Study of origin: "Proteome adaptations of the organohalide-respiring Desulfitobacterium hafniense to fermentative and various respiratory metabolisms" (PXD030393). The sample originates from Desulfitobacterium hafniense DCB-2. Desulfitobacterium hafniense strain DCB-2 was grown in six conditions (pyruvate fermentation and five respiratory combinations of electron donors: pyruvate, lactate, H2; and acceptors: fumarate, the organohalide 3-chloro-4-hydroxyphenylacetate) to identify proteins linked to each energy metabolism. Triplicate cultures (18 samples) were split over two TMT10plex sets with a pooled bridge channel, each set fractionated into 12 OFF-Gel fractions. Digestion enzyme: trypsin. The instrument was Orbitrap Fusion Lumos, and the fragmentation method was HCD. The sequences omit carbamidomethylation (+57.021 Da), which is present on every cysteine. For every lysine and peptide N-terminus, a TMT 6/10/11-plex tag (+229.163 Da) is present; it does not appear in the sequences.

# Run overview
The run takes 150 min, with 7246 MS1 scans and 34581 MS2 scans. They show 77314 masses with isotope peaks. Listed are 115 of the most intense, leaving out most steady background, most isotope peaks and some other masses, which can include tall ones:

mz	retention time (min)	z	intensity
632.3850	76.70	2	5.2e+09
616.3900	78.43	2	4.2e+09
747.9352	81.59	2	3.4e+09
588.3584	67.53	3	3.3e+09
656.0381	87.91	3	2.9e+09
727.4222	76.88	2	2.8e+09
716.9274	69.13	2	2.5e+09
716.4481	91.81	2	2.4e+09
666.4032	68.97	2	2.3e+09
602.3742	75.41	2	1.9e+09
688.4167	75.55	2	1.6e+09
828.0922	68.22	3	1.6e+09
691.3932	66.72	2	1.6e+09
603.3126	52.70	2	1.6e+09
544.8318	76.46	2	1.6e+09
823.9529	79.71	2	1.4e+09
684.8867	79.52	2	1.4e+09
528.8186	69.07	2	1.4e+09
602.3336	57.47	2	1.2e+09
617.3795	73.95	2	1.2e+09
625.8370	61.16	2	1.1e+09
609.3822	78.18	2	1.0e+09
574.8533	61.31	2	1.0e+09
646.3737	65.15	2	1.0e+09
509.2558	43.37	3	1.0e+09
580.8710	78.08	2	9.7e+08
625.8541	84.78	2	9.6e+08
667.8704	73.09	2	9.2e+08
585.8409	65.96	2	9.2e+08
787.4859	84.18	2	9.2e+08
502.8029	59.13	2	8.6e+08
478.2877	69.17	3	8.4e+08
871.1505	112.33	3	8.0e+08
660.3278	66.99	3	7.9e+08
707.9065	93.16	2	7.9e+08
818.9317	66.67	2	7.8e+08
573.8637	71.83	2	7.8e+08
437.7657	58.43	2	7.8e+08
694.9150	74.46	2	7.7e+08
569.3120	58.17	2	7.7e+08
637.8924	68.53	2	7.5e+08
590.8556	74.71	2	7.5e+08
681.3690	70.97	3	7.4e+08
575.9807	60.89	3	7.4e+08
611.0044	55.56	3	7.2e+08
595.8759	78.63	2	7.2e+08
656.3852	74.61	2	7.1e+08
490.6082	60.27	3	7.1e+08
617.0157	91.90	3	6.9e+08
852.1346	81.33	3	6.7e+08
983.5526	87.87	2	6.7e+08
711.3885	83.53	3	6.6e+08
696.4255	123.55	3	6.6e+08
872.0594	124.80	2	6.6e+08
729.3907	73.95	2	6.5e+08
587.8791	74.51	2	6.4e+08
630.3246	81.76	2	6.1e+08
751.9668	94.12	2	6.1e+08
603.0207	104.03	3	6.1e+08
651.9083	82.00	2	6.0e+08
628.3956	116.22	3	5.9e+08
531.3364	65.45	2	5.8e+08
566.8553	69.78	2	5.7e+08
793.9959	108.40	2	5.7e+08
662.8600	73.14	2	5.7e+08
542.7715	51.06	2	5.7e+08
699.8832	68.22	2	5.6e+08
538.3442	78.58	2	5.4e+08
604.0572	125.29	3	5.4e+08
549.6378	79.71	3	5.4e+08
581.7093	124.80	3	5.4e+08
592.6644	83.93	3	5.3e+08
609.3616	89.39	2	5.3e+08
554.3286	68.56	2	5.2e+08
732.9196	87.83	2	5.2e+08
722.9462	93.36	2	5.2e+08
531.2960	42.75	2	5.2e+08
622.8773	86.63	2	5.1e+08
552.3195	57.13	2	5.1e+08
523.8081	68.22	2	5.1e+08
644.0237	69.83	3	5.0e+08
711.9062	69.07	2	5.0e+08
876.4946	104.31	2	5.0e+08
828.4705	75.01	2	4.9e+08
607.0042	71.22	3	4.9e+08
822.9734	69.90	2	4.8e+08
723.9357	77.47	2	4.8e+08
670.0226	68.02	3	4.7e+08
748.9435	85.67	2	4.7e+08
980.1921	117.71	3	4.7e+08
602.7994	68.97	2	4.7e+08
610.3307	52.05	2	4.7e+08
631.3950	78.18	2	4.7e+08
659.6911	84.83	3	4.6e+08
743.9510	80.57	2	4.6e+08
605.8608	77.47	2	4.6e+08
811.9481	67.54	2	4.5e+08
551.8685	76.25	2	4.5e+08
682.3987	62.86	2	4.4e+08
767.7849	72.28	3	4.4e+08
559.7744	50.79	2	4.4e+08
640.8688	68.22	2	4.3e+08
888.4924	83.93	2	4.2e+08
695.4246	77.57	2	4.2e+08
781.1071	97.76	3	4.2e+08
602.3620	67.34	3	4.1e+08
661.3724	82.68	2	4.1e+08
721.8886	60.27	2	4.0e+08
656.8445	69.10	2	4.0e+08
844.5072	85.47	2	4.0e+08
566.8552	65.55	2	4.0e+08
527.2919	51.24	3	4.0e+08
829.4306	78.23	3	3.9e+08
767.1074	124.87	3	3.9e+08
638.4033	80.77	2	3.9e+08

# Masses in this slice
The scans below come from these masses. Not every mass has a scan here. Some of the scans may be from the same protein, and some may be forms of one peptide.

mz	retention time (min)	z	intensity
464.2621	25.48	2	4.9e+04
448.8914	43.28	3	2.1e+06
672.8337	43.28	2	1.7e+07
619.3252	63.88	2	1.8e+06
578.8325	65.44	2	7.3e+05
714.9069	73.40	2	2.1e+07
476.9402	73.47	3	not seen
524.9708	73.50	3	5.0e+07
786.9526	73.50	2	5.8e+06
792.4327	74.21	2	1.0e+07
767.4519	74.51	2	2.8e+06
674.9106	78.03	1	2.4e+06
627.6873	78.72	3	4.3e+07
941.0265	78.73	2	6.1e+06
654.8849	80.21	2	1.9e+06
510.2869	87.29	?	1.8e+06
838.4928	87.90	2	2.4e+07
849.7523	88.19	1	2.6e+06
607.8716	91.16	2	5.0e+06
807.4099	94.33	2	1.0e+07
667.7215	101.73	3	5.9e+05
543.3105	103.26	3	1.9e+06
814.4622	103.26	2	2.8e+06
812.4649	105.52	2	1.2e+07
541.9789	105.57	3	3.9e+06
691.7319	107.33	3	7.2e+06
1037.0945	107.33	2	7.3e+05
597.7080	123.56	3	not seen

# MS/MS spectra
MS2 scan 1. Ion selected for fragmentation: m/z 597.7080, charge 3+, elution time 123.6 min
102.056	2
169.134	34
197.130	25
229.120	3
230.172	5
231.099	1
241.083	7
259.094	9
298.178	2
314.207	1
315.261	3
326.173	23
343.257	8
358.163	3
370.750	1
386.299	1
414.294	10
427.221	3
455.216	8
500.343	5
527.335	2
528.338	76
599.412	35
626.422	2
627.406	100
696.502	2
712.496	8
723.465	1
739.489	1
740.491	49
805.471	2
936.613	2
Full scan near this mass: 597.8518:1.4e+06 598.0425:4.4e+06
Likeliest peptide: VAYLEIIGLVDK
Confidence: 60%
Close rivals: another sequence or form (40%)
Protein: 1-deoxy-D-xylulose 5-phosphate reductoisomerase (dxr, B8FR31), if the peptide is right
Fragment assignments: 805.471 b5; 102.056 Imm-E; 230.172 cleaved tag

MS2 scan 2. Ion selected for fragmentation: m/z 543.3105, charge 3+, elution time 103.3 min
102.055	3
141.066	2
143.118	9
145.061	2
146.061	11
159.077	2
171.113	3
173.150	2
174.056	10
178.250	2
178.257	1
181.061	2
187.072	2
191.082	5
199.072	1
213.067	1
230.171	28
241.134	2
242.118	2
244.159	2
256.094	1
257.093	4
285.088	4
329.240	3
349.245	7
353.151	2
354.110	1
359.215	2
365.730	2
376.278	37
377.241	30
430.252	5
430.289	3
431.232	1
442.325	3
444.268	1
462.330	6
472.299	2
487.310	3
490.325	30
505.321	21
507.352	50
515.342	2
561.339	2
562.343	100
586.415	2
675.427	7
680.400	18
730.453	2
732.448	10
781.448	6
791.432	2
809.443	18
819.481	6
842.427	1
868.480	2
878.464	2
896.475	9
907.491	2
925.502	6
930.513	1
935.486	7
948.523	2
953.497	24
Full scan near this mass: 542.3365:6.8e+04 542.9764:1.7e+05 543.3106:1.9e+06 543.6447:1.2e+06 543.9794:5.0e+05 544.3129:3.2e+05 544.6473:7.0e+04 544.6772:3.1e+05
Likeliest peptide: FLW(+3.99)ESGLGEK
Confidence: 90%
Close rivals: none found
Protein: Cobyric acid synthase (cobQ, B8G242)
Fragment assignments: 376.278 y1; 505.321 y2; 562.343 y3; 675.427 y4; 732.448 y5; 819.481 y6; 948.523 y7; 377.241 b1; 490.325 b2; 680.400 b3; 809.443 b4; 896.475 b5; 953.497 b6; 487.310 y2-18; 244.159 y2-18^2; 930.513 y7-18; 791.432 b4-18; 878.464 b5-18; 935.486 b6-18; 349.245 a1; 462.330 a2; 781.448 a4; 868.480 a5; 925.502 a6; 143.118 int GL-28; 145.061 int SG; 159.077 int GE-28; 171.113 int GL; 187.072 int GE; 102.055 Imm-E; 230.171 cleaved tag

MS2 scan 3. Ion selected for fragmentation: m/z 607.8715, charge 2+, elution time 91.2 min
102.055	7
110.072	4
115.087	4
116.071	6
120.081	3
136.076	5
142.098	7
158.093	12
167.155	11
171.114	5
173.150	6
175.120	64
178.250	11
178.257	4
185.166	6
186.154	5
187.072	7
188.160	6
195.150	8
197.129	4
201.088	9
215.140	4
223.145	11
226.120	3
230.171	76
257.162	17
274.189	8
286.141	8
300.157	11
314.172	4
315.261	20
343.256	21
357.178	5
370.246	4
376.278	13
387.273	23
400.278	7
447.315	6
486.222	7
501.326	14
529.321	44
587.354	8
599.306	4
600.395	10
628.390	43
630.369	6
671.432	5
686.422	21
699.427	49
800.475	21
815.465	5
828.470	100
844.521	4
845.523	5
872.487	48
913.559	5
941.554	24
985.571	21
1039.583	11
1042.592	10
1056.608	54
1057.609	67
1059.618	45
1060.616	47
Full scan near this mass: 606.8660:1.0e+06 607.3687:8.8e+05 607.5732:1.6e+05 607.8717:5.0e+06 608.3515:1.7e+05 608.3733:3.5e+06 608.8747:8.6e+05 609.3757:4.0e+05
Likeliest peptide: LGEVAEIVR
Confidence: 99%
Close rivals: none found
Protein: Restriction modification system DNA specificity domain protein (Dhaf_3953, B8FSH8)
Fragment assignments: 175.120 y1; 274.189 y2; 387.273 y3; 587.354 y5; 686.422 y6; 815.465 y7; 872.487 y8; 343.256 b1; 400.278 b2; 529.321 b3; 628.390 b4; 699.427 b5; 828.470 b6; 941.554 b7; 158.093 y1-17; 257.162 y2-17; 370.246 y3-17; 315.261 a1; 501.326 a3; 600.395 a4; 671.432 a5; 800.475 a6; 913.559 a7; 171.114 int VA; 187.072 int GE; 201.088 int AE; 286.141 int GEV; 300.157 int EVA; 314.172 int AEI; 357.178 int GEVA; 102.055 Imm-E; 230.171 cleaved tag

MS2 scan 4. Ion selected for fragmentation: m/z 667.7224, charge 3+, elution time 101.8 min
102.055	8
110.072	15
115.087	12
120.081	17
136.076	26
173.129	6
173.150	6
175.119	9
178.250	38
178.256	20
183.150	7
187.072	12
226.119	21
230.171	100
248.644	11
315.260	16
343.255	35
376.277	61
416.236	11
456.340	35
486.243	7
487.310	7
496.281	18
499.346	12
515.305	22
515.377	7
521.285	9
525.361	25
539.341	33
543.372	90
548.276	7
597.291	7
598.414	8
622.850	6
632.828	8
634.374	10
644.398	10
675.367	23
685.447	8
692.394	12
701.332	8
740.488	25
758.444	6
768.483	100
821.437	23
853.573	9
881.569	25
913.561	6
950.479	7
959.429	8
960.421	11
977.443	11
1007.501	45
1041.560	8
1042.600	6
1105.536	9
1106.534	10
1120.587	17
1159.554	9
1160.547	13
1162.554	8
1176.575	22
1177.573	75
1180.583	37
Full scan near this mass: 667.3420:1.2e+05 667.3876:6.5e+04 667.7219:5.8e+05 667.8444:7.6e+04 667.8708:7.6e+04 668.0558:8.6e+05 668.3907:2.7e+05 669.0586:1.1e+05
Likeliest peptide: unknown

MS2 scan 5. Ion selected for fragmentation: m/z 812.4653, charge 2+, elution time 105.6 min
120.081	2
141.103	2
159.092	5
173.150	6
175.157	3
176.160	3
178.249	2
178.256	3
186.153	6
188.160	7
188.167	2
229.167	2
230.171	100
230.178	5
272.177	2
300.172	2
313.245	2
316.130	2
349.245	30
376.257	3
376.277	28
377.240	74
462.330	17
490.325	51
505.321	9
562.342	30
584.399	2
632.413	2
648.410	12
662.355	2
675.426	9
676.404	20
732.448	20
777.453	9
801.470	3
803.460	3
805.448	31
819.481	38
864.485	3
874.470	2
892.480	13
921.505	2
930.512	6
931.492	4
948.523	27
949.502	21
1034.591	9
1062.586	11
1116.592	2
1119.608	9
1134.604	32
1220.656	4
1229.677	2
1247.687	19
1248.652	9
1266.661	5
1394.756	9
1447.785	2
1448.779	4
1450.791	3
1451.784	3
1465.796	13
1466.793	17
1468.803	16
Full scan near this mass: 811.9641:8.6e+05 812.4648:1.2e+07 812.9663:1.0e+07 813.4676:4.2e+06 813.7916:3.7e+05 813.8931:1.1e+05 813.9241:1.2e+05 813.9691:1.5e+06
Against scan 2, the neutral mass is about 3.99 Da lighter. Recurring here: scan 2's b2, y1, y2, y3, y4, y5, y6 and y7. Moved by the same mass: scan 2's b3 to 676.404, b4 to 805.448, b5 to 892.480, b6 to 949.502.
Likeliest peptide: FLWESGLGEK
Confidence: 99%
Close rivals: none found
Protein: Cobyric acid synthase (cobQ, B8G242)
Fragment assignments: 376.277 y1; 505.321 y2; 562.342 y3; 675.426 y4; 732.448 y5; 819.481 y6; 948.523 y7; 1134.604 y8; 1247.687 y9; 377.240 b1; 490.325 b2; 676.404 b3; 805.448 b4; 892.480 b5; 949.502 b6; 1062.586 b7; 1119.608 b8; 1248.652 b9; 801.470 y6-18; 930.512 y7-18; 1116.592 y8-18; 1229.677 y9-18; 874.470 b5-18; 931.492 b6-18; 349.245 a1; 462.330 a2; 648.410 a3; 777.453 a4; 864.485 a5; 921.505 a6; 1034.591 a7; 1220.656 a9; 803.460 parent-18^2; 272.177 int LW-28; 300.172 int LW; 316.130 int WE; 120.081 Imm-F; 159.092 Imm-W; 230.171 cleaved tag

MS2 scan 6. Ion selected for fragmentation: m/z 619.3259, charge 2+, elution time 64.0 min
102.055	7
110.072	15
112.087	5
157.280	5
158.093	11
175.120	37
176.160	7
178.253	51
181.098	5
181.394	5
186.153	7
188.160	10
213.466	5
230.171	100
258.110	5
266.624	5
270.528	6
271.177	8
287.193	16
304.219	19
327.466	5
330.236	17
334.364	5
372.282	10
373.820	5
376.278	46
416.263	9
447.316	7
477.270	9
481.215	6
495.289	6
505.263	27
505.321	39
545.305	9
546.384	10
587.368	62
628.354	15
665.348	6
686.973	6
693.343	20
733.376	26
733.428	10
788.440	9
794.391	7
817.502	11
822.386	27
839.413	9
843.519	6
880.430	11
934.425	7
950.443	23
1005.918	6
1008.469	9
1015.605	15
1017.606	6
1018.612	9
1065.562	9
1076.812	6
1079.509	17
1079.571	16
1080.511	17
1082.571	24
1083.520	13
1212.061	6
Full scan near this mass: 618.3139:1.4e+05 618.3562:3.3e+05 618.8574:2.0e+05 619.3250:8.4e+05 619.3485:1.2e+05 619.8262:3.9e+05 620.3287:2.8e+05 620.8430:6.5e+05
Likeliest peptide: GW(+3.99)SEEQLR
Confidence: 90%
Close rivals: none found
Protein: 1-deoxy-D-xylulose 5-phosphate reductoisomerase (dxr, B8FR31)
Fragment assignments: 175.120 y1; 416.263 y3; 545.305 y4; 287.193 b1; 477.270 b2; 693.343 b4; 822.386 b5; 950.443 b6; 158.093 y1-17; 271.177 y2-17; 934.425 y7-17; 665.348 a4; 794.391 a5; 102.055 Imm-E; 112.087 Imm-R-17; 230.171 cleaved tag

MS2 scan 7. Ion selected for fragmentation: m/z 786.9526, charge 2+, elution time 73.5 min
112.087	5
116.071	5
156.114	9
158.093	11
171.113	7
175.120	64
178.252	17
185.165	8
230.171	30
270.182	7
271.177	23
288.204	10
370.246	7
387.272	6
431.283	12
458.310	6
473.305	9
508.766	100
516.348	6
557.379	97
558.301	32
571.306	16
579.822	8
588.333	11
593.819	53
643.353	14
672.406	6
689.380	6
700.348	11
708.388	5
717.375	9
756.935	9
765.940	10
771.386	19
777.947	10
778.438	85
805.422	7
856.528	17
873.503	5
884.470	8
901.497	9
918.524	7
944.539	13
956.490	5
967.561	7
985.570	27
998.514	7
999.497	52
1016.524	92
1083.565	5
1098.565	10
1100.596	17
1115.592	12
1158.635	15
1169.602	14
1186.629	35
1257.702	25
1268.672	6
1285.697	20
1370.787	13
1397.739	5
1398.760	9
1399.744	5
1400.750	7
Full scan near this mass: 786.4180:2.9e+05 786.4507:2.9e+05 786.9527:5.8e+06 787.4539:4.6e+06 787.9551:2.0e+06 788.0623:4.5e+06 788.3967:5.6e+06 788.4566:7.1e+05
Likeliest peptide: SRDEALDVAVIR
Confidence: 99%
Close rivals: none found
Protein: Cobyric acid synthase (cobQ, B8G242)
Fragment assignments: 175.120 y1; 288.204 y2; 387.272 y3; 458.310 y4; 557.379 y5; 672.406 y6; 856.528 y8; 985.570 y9; 1100.596 y10; 473.305 b2; 588.333 b3; 717.375 b4; 901.497 b6; 1016.524 b7; 508.766 b7^2; 1115.592 b8; 558.301 b8^2; 1186.629 b9; 593.819 b9^2; 1285.697 b10; 643.353 b10^2; 158.093 y1-17; 271.177 y2-17; 370.246 y3-17; 967.561 y9-18; 1083.565 y10-17; 571.306 b3-17; 700.348 b4-17; 771.386 b5-17; 884.470 b6-17; 998.514 b7-18; 999.497 b7-17; 1098.565 b8-17; 1169.602 b9-17; 1268.672 b10-17; 689.380 a4; 873.503 a6; 1158.635 a9; 1257.702 a10; 777.947 parent-18^2; 778.438 parent-17^2; 171.113 int VA; 270.182 int VAV; 112.087 Imm-R-17; 230.171 cleaved tag

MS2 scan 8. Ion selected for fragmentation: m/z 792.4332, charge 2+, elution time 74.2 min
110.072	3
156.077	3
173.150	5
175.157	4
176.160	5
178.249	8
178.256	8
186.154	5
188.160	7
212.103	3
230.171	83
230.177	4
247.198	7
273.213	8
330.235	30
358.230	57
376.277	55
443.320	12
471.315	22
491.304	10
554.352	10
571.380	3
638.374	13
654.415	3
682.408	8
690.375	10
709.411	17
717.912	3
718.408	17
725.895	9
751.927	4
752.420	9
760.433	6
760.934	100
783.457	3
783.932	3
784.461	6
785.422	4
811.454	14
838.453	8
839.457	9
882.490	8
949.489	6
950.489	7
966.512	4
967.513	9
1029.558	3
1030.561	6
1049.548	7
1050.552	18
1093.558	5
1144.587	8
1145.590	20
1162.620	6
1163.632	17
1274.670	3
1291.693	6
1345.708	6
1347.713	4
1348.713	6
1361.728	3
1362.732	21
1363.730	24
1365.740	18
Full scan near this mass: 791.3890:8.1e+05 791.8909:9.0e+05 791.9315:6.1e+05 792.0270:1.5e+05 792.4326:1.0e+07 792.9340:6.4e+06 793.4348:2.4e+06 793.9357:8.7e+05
Likeliest peptide: QLM(+15.99)QEAFDK
Confidence: 99%
Close rivals: none found
Protein: TRAP dicarboxylate transporter-DctP subunit (Dhaf_1241, B8G183)
Fragment assignments: 376.277 y1; 491.304 y2; 638.374 y3; 709.411 y4; 838.453 y5; 966.512 y6; 358.230 b1; 471.315 b2; 1093.558 b7; 949.489 y6-17; 1049.548 y7-64; 554.352 b3-64; 682.408 b4-64; 811.454 b5-64; 882.490 b6-64; 1029.558 b7-64; 1144.587 b8-64; 330.235 a1; 443.320 a2; 760.433 parent-64^2; 230.171 cleaved tag; 839.457 y5+i; 950.489 y6-17+i

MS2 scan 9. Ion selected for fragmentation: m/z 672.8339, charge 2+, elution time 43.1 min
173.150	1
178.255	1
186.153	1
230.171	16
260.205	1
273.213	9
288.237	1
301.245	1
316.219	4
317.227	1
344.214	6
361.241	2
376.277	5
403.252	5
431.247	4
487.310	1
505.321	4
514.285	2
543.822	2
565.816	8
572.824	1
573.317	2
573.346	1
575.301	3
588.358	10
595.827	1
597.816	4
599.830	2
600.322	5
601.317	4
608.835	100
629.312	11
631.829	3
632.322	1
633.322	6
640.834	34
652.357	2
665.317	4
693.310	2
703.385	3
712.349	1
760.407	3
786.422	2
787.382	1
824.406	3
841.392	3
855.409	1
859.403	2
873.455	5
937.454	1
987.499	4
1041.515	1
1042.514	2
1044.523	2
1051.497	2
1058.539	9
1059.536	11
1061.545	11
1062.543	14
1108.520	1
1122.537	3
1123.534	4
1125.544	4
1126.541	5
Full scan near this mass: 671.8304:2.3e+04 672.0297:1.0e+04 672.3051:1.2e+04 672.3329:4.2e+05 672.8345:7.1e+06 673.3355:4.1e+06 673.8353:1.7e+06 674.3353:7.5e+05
Likeliest peptide: NSM(+15.99)DM(+15.99)EK
Confidence: 90%
Close rivals: none found
Protein: Cobyric acid synthase (cobQ, B8G242)
Fragment assignments: 376.277 y1; 505.321 y2; 652.357 y3; 344.214 b1; 431.247 b2; 693.310 b4; 487.310 y2-18; 588.358 y3-64; 703.385 y4-64; 937.454 y6-64; 514.285 b3-64; 629.312 b4-64; 316.219 a1; 403.252 a2; 665.317 a4; 640.834 parent-64^2; 230.171 cleaved tag

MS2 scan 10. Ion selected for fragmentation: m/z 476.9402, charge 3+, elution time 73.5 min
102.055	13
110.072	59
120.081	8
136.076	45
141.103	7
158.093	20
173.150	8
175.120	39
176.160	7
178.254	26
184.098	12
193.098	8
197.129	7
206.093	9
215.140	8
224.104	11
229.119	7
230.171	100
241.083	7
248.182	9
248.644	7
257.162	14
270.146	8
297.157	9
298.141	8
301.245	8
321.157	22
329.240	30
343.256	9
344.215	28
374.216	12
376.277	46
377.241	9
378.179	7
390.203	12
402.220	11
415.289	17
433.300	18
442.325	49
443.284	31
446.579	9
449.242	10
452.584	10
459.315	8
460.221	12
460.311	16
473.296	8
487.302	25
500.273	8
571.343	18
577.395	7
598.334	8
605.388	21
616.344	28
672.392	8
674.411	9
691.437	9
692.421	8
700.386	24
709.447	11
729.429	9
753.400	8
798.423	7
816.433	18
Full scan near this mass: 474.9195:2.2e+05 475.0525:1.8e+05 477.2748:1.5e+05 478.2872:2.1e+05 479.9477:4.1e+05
Likeliest peptide: NVQEIELQAR
Confidence: 99%
Close rivals: none found
Protein: 1-deoxy-D-xylulose 5-phosphate reductoisomerase (dxr, B8FR31)
Fragment assignments: 175.120 y1; 374.216 y3; 487.302 y4; 616.344 y5; 729.429 y6; 344.215 b1; 443.284 b2; 571.343 b3; 700.386 b4; 158.093 y1-17; 598.334 y5-18; 415.289 a2; 672.392 a4; 102.055 Imm-E; 230.171 cleaved tag

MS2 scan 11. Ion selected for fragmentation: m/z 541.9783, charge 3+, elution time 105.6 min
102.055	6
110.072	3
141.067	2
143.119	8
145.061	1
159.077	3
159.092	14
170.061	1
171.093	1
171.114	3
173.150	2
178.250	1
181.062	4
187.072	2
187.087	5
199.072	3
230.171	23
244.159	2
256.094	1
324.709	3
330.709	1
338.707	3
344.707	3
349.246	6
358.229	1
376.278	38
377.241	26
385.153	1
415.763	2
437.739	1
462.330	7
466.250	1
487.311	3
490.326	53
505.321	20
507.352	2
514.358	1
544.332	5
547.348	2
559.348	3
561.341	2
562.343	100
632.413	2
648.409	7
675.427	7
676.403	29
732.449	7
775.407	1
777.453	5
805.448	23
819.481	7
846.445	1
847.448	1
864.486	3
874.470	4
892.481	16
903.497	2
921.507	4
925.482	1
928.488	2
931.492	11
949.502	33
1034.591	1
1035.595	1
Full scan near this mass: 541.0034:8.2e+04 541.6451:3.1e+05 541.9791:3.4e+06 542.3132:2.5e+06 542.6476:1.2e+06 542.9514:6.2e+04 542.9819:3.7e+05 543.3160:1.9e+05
The same neutral mass as scan 5, at another charge and at about the same time. Shared peaks include scan 5's b5, b6, y1, y2, y3, y4, y5 and y6.
Likeliest peptide: FLWESGLGEK
Confidence: 99%
Close rivals: none found
Protein: Cobyric acid synthase (cobQ, B8G242)
Fragment assignments: 376.278 y1; 505.321 y2; 562.343 y3; 675.427 y4; 732.449 y5; 819.481 y6; 377.241 b1; 490.326 b2; 676.403 b3; 805.448 b4; 892.481 b5; 949.502 b6; 487.311 y2-18; 244.159 y2-18^2; 544.332 y3-18; 466.250 y7-17^2; 874.470 b5-18; 931.492 b6-18; 349.246 a1; 462.330 a2; 648.409 a3; 777.453 a4; 864.486 a5; 921.507 a6; 143.119 int GL-28; 145.061 int SG; 159.077 int GE-28; 171.114 int GL; 187.072 int GE; 102.055 Imm-E; 159.092 Imm-W; 230.171 cleaved tag

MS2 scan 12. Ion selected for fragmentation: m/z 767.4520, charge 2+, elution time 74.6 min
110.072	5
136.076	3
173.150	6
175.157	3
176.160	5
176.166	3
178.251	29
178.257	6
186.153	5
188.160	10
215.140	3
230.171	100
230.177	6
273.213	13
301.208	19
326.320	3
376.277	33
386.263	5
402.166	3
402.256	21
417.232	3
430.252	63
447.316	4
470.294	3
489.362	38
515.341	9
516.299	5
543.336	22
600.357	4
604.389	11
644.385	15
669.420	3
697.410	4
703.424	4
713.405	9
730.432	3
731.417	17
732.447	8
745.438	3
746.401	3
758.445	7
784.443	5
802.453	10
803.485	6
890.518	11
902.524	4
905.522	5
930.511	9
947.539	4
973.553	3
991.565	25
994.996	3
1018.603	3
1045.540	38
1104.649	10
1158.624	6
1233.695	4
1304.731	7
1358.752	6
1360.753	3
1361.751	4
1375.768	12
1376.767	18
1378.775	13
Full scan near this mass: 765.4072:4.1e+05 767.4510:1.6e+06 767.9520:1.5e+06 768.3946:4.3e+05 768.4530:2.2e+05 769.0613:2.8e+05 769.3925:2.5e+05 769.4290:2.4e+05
Likeliest peptide: AEITSAQDLK
Confidence: 99%
Close rivals: none found
Protein: TRAP dicarboxylate transporter-DctP subunit (Dhaf_1241, B8G183)
Fragment assignments: 376.277 y1; 489.362 y2; 604.389 y3; 732.447 y4; 803.485 y5; 890.518 y6; 991.565 y7; 1104.649 y8; 1233.695 y9; 301.208 b1; 430.252 b2; 543.336 b3; 644.385 b4; 731.417 b5; 802.453 b6; 930.511 b7; 1045.540 b8; 1158.624 b9; 973.553 y7-18; 713.405 b5-18; 784.443 b6-18; 273.213 a1; 402.256 a2; 515.341 a3; 703.424 a5; 758.445 parent-18^2; 215.140 int IT; 402.166 int SAQD; 230.171 cleaved tag

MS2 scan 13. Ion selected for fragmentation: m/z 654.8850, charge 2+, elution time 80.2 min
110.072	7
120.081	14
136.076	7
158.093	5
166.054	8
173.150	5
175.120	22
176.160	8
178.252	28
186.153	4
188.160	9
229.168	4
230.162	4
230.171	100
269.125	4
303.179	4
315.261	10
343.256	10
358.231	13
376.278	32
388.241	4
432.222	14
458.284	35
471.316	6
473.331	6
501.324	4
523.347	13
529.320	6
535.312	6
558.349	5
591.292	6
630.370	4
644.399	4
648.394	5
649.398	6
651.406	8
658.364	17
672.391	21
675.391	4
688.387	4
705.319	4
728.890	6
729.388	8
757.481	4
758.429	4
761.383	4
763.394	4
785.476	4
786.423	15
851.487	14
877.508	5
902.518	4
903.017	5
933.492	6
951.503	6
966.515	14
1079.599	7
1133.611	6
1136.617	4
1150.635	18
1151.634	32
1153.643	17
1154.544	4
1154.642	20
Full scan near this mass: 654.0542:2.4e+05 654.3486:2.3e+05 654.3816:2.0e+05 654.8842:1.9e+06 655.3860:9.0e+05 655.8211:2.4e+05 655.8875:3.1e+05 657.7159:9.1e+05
Likeliest peptide: LDAEQFK
Confidence: 99%
Close rivals: none found
Protein: TRAP dicarboxylate transporter-DctP subunit (Dhaf_1241, B8G183)
Fragment assignments: 376.278 y1; 523.347 y2; 651.406 y3; 851.487 y5; 966.515 y6; 343.256 b1; 458.284 b2; 529.320 b3; 658.364 b4; 786.423 b5; 933.492 b6; 315.261 a1; 501.324 a3; 630.370 a4; 758.429 a5; 120.081 Imm-F; 230.171 cleaved tag

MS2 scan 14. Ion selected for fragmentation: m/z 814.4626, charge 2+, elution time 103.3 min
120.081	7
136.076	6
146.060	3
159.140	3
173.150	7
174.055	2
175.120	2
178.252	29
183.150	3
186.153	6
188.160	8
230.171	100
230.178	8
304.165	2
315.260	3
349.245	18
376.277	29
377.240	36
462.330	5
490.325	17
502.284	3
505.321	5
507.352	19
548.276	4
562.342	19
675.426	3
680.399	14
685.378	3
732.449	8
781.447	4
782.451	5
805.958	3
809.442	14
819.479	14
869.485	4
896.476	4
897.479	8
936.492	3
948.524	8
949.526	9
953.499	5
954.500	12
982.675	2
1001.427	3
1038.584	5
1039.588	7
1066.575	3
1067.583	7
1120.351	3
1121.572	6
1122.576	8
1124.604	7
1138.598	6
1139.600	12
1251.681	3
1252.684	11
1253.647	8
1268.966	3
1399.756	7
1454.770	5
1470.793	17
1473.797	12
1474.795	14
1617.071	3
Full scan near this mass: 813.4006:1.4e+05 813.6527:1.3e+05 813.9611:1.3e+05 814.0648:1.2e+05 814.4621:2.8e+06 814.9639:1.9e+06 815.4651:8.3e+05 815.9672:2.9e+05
Same neutral mass as scan 2, in a different charge state and at about the same time. The peaks in common include scan 2's b6, y1, y2, y3, y4, y5, y6 and y7.
Likeliest peptide: FLW(+3.99)ESGLGEK
Confidence: 90%
Close rivals: none found
Protein: Cobyric acid synthase (cobQ, B8G242)
Fragment assignments: 376.277 y1; 505.321 y2; 562.342 y3; 675.426 y4; 732.449 y5; 819.479 y6; 948.524 y7; 1138.598 y8; 1251.681 y9; 377.240 b1; 490.325 b2; 680.399 b3; 809.442 b4; 896.476 b5; 953.499 b6; 1066.575 b7; 1121.572 y8-17; 349.245 a1; 462.330 a2; 781.447 a4; 1038.584 a7; 120.081 Imm-F; 230.171 cleaved tag; 949.526 y7+i

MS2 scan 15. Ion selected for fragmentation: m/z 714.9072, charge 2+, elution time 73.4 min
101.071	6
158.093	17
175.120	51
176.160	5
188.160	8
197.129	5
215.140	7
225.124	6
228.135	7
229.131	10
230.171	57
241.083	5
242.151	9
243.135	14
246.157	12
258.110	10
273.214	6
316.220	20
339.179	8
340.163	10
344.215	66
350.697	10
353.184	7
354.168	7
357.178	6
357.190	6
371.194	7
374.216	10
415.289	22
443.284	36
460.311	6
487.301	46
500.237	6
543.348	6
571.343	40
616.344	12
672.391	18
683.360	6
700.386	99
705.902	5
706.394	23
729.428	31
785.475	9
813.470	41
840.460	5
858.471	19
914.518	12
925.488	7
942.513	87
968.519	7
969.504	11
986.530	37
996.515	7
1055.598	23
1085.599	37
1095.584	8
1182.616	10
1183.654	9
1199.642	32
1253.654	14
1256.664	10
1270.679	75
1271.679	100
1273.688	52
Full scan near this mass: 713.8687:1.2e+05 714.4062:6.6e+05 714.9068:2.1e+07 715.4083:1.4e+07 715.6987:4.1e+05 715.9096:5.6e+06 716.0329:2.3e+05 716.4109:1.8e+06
Same neutral mass as scan 10, at another charge and at about the same time. Shared peaks include that scan's b2, b3, b4, y1, y3, y4, y5 and y6.
Likeliest peptide: NVQEIELQAR
Confidence: 99%
Close rivals: none found
Protein: 1-deoxy-D-xylulose 5-phosphate reductoisomerase (dxr, B8FR31)
Fragment assignments: 175.120 y1; 246.157 y2; 374.216 y3; 487.301 y4; 616.344 y5; 729.428 y6; 858.471 y7; 986.530 y8; 1085.599 y9; 344.215 b1; 443.284 b2; 571.343 b3; 700.386 b4; 813.470 b5; 942.513 b6; 1055.598 b7; 1183.654 b8; 158.093 y1-17; 229.131 y2-17; 357.190 y3-17; 840.460 y7-18; 968.519 y8-18; 969.504 y8-17; 683.360 b4-17; 925.488 b6-17; 316.220 a1; 415.289 a2; 543.348 a3; 672.391 a4; 785.475 a5; 914.518 a6; 705.902 parent-18^2; 706.394 parent-17^2; 215.140 int EI-28; 225.124 int EI-18; 228.135 int VQ; 242.151 int LQ; 243.135 int EI; 258.110 int QE; 353.184 int QEI-18; 357.178 int VQE; 371.194 int QEI; 500.237 int QEIE; 101.071 Imm-Q; 230.171 cleaved tag

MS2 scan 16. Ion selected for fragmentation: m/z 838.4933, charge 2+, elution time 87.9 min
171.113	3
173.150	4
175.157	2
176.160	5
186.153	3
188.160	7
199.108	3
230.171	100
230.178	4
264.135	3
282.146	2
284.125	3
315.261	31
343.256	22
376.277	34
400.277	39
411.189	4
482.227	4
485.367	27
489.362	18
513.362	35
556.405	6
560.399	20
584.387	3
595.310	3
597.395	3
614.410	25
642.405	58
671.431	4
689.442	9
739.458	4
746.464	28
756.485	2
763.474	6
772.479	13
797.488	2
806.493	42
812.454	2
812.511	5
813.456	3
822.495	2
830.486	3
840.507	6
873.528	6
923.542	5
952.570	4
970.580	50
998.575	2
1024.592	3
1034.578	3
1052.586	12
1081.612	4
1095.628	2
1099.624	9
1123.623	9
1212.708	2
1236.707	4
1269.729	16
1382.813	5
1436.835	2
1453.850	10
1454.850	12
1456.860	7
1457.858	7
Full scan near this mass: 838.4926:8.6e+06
Likeliest peptide: IGLEPTM(+15.99)EALK
Confidence: 99%
Close rivals: none found
Protein: 1-deoxy-D-xylulose 5-phosphate reductoisomerase (dxr, B8FR31)
Fragment assignments: 376.277 y1; 489.362 y2; 560.399 y3; 689.442 y4; 1034.578 y7; 343.256 b1; 400.277 b2; 513.362 b3; 642.405 b4; 739.458 b5; 840.507 b6; 671.431 y4-18; 772.479 y5-64; 873.528 y6-64; 970.580 y7-64; 1099.624 y8-64; 1212.708 y9-64; 1269.729 y10-64; 822.495 b6-18; 923.542 b7-64; 1052.586 b8-64; 1123.623 b9-64; 1236.707 b10-64; 315.261 a1; 485.367 a3; 614.410 a4; 812.511 a6; 806.493 parent-64^2; 171.113 int GL; 199.108 int PT; 230.171 cleaved tag

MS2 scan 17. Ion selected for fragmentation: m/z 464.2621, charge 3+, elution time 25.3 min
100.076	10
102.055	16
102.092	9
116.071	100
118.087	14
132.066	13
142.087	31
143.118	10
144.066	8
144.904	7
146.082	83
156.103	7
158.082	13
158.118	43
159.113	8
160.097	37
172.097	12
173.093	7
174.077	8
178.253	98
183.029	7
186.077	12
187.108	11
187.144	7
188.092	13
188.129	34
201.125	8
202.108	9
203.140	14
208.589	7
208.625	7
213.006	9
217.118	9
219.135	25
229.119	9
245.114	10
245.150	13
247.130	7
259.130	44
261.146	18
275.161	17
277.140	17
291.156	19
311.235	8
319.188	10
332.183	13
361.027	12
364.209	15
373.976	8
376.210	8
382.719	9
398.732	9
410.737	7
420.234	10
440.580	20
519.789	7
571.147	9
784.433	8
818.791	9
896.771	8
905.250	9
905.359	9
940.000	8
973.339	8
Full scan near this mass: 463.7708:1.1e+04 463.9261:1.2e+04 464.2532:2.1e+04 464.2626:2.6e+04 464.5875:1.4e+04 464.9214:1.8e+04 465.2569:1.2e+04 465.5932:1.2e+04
Likeliest peptide: no confident match

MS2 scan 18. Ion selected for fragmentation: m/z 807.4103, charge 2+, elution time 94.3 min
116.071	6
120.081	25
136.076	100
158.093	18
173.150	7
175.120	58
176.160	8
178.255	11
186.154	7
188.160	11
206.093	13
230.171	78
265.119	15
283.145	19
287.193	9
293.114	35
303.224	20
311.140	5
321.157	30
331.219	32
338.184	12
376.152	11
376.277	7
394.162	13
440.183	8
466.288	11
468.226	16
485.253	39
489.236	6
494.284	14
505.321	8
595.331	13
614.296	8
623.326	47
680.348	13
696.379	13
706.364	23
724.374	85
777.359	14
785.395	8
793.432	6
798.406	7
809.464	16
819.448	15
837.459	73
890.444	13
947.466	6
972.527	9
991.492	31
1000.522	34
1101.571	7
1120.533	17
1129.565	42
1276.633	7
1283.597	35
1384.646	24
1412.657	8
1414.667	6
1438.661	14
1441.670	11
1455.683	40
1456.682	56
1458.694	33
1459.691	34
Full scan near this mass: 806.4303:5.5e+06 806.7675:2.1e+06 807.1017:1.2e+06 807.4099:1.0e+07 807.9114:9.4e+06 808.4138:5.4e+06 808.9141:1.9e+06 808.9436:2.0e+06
Likeliest peptide: TYETIYEFYR
Confidence: 99%
Close rivals: none found
Protein: TRAP dicarboxylate transporter-DctP subunit (Dhaf_1241, B8G183)
Fragment assignments: 175.120 y1; 338.184 y2; 485.253 y3; 614.296 y4; 777.359 y5; 890.444 y6; 991.492 y7; 1120.533 y8; 1283.597 y9; 331.219 b1; 494.284 b2; 623.326 b3; 724.374 b4; 837.459 b5; 1000.522 b6; 1129.565 b7; 1276.633 b8; 158.093 y1-17; 321.157 y2-17; 468.226 y3-17; 706.364 b4-18; 819.448 b5-18; 303.224 a1; 466.288 a2; 595.331 a3; 696.379 a4; 809.464 a5; 972.527 a6; 1101.571 a7; 798.406 parent-18^2; 265.119 int YE-28; 283.145 int FY-28; 293.114 int YE; 311.140 int FY; 376.152 int YET-18; 394.162 int YET; 440.183 int YEF; 120.081 Imm-F; 136.076 Imm-Y; 230.171 cleaved tag

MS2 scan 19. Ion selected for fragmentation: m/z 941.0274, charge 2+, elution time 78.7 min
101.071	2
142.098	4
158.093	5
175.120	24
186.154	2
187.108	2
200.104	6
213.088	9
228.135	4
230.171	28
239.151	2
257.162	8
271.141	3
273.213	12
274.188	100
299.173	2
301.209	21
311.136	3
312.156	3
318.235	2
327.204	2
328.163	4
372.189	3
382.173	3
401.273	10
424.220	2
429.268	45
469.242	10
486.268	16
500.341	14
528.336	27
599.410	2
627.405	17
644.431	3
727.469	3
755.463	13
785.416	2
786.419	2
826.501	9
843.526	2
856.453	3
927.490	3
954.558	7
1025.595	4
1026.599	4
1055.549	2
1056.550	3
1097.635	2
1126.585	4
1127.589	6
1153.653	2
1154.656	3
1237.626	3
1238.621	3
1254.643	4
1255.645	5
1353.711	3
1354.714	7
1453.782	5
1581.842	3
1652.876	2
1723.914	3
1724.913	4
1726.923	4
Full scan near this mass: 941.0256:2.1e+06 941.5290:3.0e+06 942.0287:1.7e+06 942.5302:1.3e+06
Likeliest peptide: AQVVQAQAAGLEPDVR
Confidence: 99%
Close rivals: none found
Protein: Cobyric acid synthase (cobQ, B8G242)
Fragment assignments: 175.120 y1; 274.188 y2; 486.268 y4; 785.416 y7; 856.453 y8; 927.490 y9; 1055.549 y10; 1126.585 y11; 1254.643 y12; 1353.711 y13; 301.209 b1; 429.268 b2; 528.336 b3; 627.405 b4; 755.463 b5; 826.501 b6; 954.558 b7; 1025.595 b8; 1153.653 b10; 158.093 y1-17; 257.162 y2-17; 372.189 y3-17; 469.242 y4-17; 1237.626 y12-17; 273.213 a1; 401.273 a2; 500.341 a3; 599.410 a4; 727.469 a5; 200.104 int QA; 213.088 int PD; 228.135 int QV; 271.141 int AQA; 299.173 int VQA; 312.156 int PDV; 327.204 int QVV; 328.163 int QAQ; 101.071 Imm-Q; 230.171 cleaved tag; 1026.599 b8+i; 1154.656 b10+i; 1238.621 y12-17+i; 1255.645 y12+i

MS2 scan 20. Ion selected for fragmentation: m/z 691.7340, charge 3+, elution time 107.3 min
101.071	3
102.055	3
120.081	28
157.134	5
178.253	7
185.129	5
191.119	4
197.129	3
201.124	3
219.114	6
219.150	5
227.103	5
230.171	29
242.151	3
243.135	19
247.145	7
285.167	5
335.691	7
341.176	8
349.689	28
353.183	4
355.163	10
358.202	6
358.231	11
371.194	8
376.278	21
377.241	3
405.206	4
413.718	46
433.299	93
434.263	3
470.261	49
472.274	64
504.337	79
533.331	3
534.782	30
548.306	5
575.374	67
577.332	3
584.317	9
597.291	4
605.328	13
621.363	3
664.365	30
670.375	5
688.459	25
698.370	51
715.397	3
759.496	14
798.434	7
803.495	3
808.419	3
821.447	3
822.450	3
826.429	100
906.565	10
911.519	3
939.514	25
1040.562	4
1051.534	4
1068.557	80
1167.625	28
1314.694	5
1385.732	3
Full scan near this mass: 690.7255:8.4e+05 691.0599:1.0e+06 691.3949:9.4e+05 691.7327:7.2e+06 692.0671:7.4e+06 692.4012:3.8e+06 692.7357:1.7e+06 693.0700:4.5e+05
Likeliest peptide: QNPEQLEVFALAAGK
Confidence: 99%
Close rivals: none found
Protein: 1-deoxy-D-xylulose 5-phosphate reductoisomerase (dxr, B8FR31)
Fragment assignments: 376.278 y1; 433.299 y2; 504.337 y3; 575.374 y4; 688.459 y5; 759.496 y6; 906.565 y7; 358.231 b1; 472.274 b2; 698.370 b4; 826.429 b5; 939.514 b6; 1068.557 b7; 1167.625 b8; 1314.694 b9; 1385.732 b10; 808.419 b5-18; 1051.534 b7-17; 670.375 a4; 798.434 a5; 911.519 a6; 1040.562 a7; 157.134 int AL-28; 185.129 int AL; 191.119 int FA-28; 219.114 int FA; 219.150 int VF-28; 227.103 int PE; 242.151 int QL; 243.135 int LE; 247.145 int VF; 353.183 int EQL-18; 355.163 int PEQ; 371.194 int EQL; 470.261 int QLEV; 597.291 int PEQLE; 101.071 Imm-Q; 102.055 Imm-E; 120.081 Imm-F; 230.171 cleaved tag

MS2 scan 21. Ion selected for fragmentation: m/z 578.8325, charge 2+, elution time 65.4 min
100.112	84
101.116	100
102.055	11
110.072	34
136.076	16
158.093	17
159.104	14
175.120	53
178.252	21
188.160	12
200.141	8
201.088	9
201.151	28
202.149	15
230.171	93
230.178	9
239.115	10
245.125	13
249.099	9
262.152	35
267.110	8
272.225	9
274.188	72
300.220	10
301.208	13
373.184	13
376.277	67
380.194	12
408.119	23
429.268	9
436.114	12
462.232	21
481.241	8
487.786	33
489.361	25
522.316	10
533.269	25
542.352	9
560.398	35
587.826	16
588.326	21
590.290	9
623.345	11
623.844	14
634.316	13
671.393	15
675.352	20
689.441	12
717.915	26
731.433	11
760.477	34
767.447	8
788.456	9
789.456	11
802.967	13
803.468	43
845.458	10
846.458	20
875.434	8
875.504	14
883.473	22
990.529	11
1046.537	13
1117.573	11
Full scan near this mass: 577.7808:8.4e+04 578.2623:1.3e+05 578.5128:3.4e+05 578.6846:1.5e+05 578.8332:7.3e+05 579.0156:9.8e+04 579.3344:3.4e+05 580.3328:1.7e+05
Against scan 19, this peptide measures about 724.39 Da lighter. The peaks in common include that scan's b1, y1 and y2. Shifted by that mass: that scan's b10 to 429.268 (b3 here).
Likeliest peptide: AAGLEPDVR
Confidence: 80%
Close rivals: another sequence or form (20%)
Protein: Cobyric acid synthase (cobQ, B8G242), if the peptide is right
Fragment assignments: 175.120 y1; 274.188 y2; 301.208 b1; 429.268 b3; 542.352 b4; 671.393 b5; 883.473 b7; 158.093 y1-17; 102.055 Imm-E; 230.171 cleaved tag

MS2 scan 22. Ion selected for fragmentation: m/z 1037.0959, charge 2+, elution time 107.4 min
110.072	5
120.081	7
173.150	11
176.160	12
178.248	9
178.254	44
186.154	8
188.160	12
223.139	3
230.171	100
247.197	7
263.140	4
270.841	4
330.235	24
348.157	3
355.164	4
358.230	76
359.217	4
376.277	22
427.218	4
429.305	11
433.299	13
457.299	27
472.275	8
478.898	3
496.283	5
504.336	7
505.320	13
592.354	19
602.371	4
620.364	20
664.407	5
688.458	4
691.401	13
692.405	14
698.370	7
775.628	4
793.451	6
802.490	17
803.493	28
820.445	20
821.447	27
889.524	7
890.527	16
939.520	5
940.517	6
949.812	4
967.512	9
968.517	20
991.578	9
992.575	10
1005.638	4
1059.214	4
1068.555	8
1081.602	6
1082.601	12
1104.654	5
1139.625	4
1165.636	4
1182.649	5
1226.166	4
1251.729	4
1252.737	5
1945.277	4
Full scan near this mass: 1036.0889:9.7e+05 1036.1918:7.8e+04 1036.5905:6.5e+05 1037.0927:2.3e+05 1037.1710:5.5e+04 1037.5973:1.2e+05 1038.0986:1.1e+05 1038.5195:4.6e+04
The same neutral mass as scan 20, in a different charge state and at about the same time. The peaks in common include scan 20's b2, b4, b6, b7, y1, y2, y3 and y5.
Likeliest peptide: QNPEQLEVFALAAGK
Confidence: 99%
Close rivals: none found
Protein: 1-deoxy-D-xylulose 5-phosphate reductoisomerase (dxr, B8FR31)
Fragment assignments: 376.277 y1; 433.299 y2; 504.336 y3; 688.458 y5; 1005.638 y8; 358.230 b1; 472.275 b2; 698.370 b4; 939.520 b6; 1068.555 b7; 330.235 a1; 355.164 int PEQ; 120.081 Imm-F; 230.171 cleaved tag; 940.517 b6+i
Likely co-fragmented peptide: QVYAEFLTSPLSEK [z=2] - 457.299 b2; 505.320 y2; 592.354 y3; 620.364 b3; 691.401 b4; 802.490 y5; 820.445 b5; 889.524 y6; 967.512 b6

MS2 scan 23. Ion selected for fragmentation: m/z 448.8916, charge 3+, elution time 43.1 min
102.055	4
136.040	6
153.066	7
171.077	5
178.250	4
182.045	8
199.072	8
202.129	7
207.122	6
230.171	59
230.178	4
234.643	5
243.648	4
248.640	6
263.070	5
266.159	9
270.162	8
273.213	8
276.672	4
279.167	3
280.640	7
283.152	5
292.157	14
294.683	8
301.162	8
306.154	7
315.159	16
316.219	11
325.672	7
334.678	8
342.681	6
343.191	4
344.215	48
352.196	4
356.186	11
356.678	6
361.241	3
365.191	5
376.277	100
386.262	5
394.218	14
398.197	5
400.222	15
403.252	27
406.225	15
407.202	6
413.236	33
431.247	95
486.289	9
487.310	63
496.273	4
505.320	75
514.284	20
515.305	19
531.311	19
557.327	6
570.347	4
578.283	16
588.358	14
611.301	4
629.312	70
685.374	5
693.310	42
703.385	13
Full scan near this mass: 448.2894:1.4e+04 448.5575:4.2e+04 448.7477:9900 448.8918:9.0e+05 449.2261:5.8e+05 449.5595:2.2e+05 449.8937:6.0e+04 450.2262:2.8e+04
The same neutral mass as scan 9, at another charge and at about the same time. The peaks in common include that scan's b1, b2, b4, y1 and y2.
Likeliest peptide: NSM(+15.99)DM(+15.99)EK
Confidence: 99%
Close rivals: none found
Protein: Cobyric acid synthase (cobQ, B8G242)
Fragment assignments: 376.277 y1; 505.320 y2; 344.215 b1; 431.247 b2; 578.283 b3; 693.310 b4; 487.310 y2-18; 588.358 y3-64; 703.385 y4-64; 413.236 b2-18; 514.284 b3-64; 629.312 b4-64; 316.219 a1; 403.252 a2; 263.070 int M(+15.99)D; 102.055 Imm-E; 230.171 cleaved tag

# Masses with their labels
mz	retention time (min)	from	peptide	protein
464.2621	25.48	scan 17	unassigned	-
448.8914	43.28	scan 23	NSM(+15.99)DM(+15.99)EK	cobQ
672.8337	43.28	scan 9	NSM(+15.99)DM(+15.99)EK	cobQ
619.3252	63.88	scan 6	GW(+3.99)SEEQLR	dxr
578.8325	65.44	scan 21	AAGLEPDVR (uncertain)	cobQ, if the peptide is right
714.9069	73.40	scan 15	NVQEIELQAR	dxr
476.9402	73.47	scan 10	NVQEIELQAR	dxr
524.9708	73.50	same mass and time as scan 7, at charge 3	SRDEALDVAVIR	cobQ
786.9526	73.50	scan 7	SRDEALDVAVIR	cobQ
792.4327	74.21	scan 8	QLM(+15.99)QEAFDK	TRAP dicarboxylate transporter-DctP subunit (B8G183)
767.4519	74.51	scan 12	AEITSAQDLK	TRAP dicarboxylate transporter-DctP subunit (B8G183)
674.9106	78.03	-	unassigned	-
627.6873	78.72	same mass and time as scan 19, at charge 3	AQVVQAQAAGLEPDVR	cobQ
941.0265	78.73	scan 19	AQVVQAQAAGLEPDVR	cobQ
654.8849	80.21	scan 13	LDAEQFK	TRAP dicarboxylate transporter-DctP subunit (B8G183)
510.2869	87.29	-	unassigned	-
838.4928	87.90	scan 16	IGLEPTM(+15.99)EALK	dxr
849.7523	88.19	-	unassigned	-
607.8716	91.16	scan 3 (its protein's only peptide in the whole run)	LGEVAEIVR	Restriction modification system DNA specificity domain protein (B8FSH8) (rests on one peptide)
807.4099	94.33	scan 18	TYETIYEFYR	TRAP dicarboxylate transporter-DctP subunit (B8G183)
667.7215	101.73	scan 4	unassigned	-
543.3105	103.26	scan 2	FLW(+3.99)ESGLGEK	cobQ
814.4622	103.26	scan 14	FLW(+3.99)ESGLGEK	cobQ
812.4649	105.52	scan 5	FLWESGLGEK	cobQ
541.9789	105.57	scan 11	FLWESGLGEK	cobQ
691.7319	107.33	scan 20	QNPEQLEVFALAAGK	dxr
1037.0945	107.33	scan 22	QNPEQLEVFALAAGK	dxr
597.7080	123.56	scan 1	VAYLEIIGLVDK (uncertain)	dxr, if the peptide is right

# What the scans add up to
- Scans 2, 5, 7, 9, 11, 14, 19 and 23: 4 peptides of Cobyric acid synthase (cobQ, B8G242). These scans cover residues 63-78, 259-270, 320-329 and 498-504 of its 514 residues. Scan 21 may belong here too.
- Scans 6, 10, 15, 16, 20 and 22: 4 peptides of 1-deoxy-D-xylulose 5-phosphate reductoisomerase (dxr, B8FR31). These scans cover residues 23-47, 103-113 and 179-186 of its 381 residues. Scan 1 may belong here too.
- Scans 8, 12, 13 and 18: 4 peptides of TRAP dicarboxylate transporter-DctP subunit (Dhaf_1241, B8G183). These scans cover residues 144-152, 287-296, 309-315 and 341-350 of its 385 residues.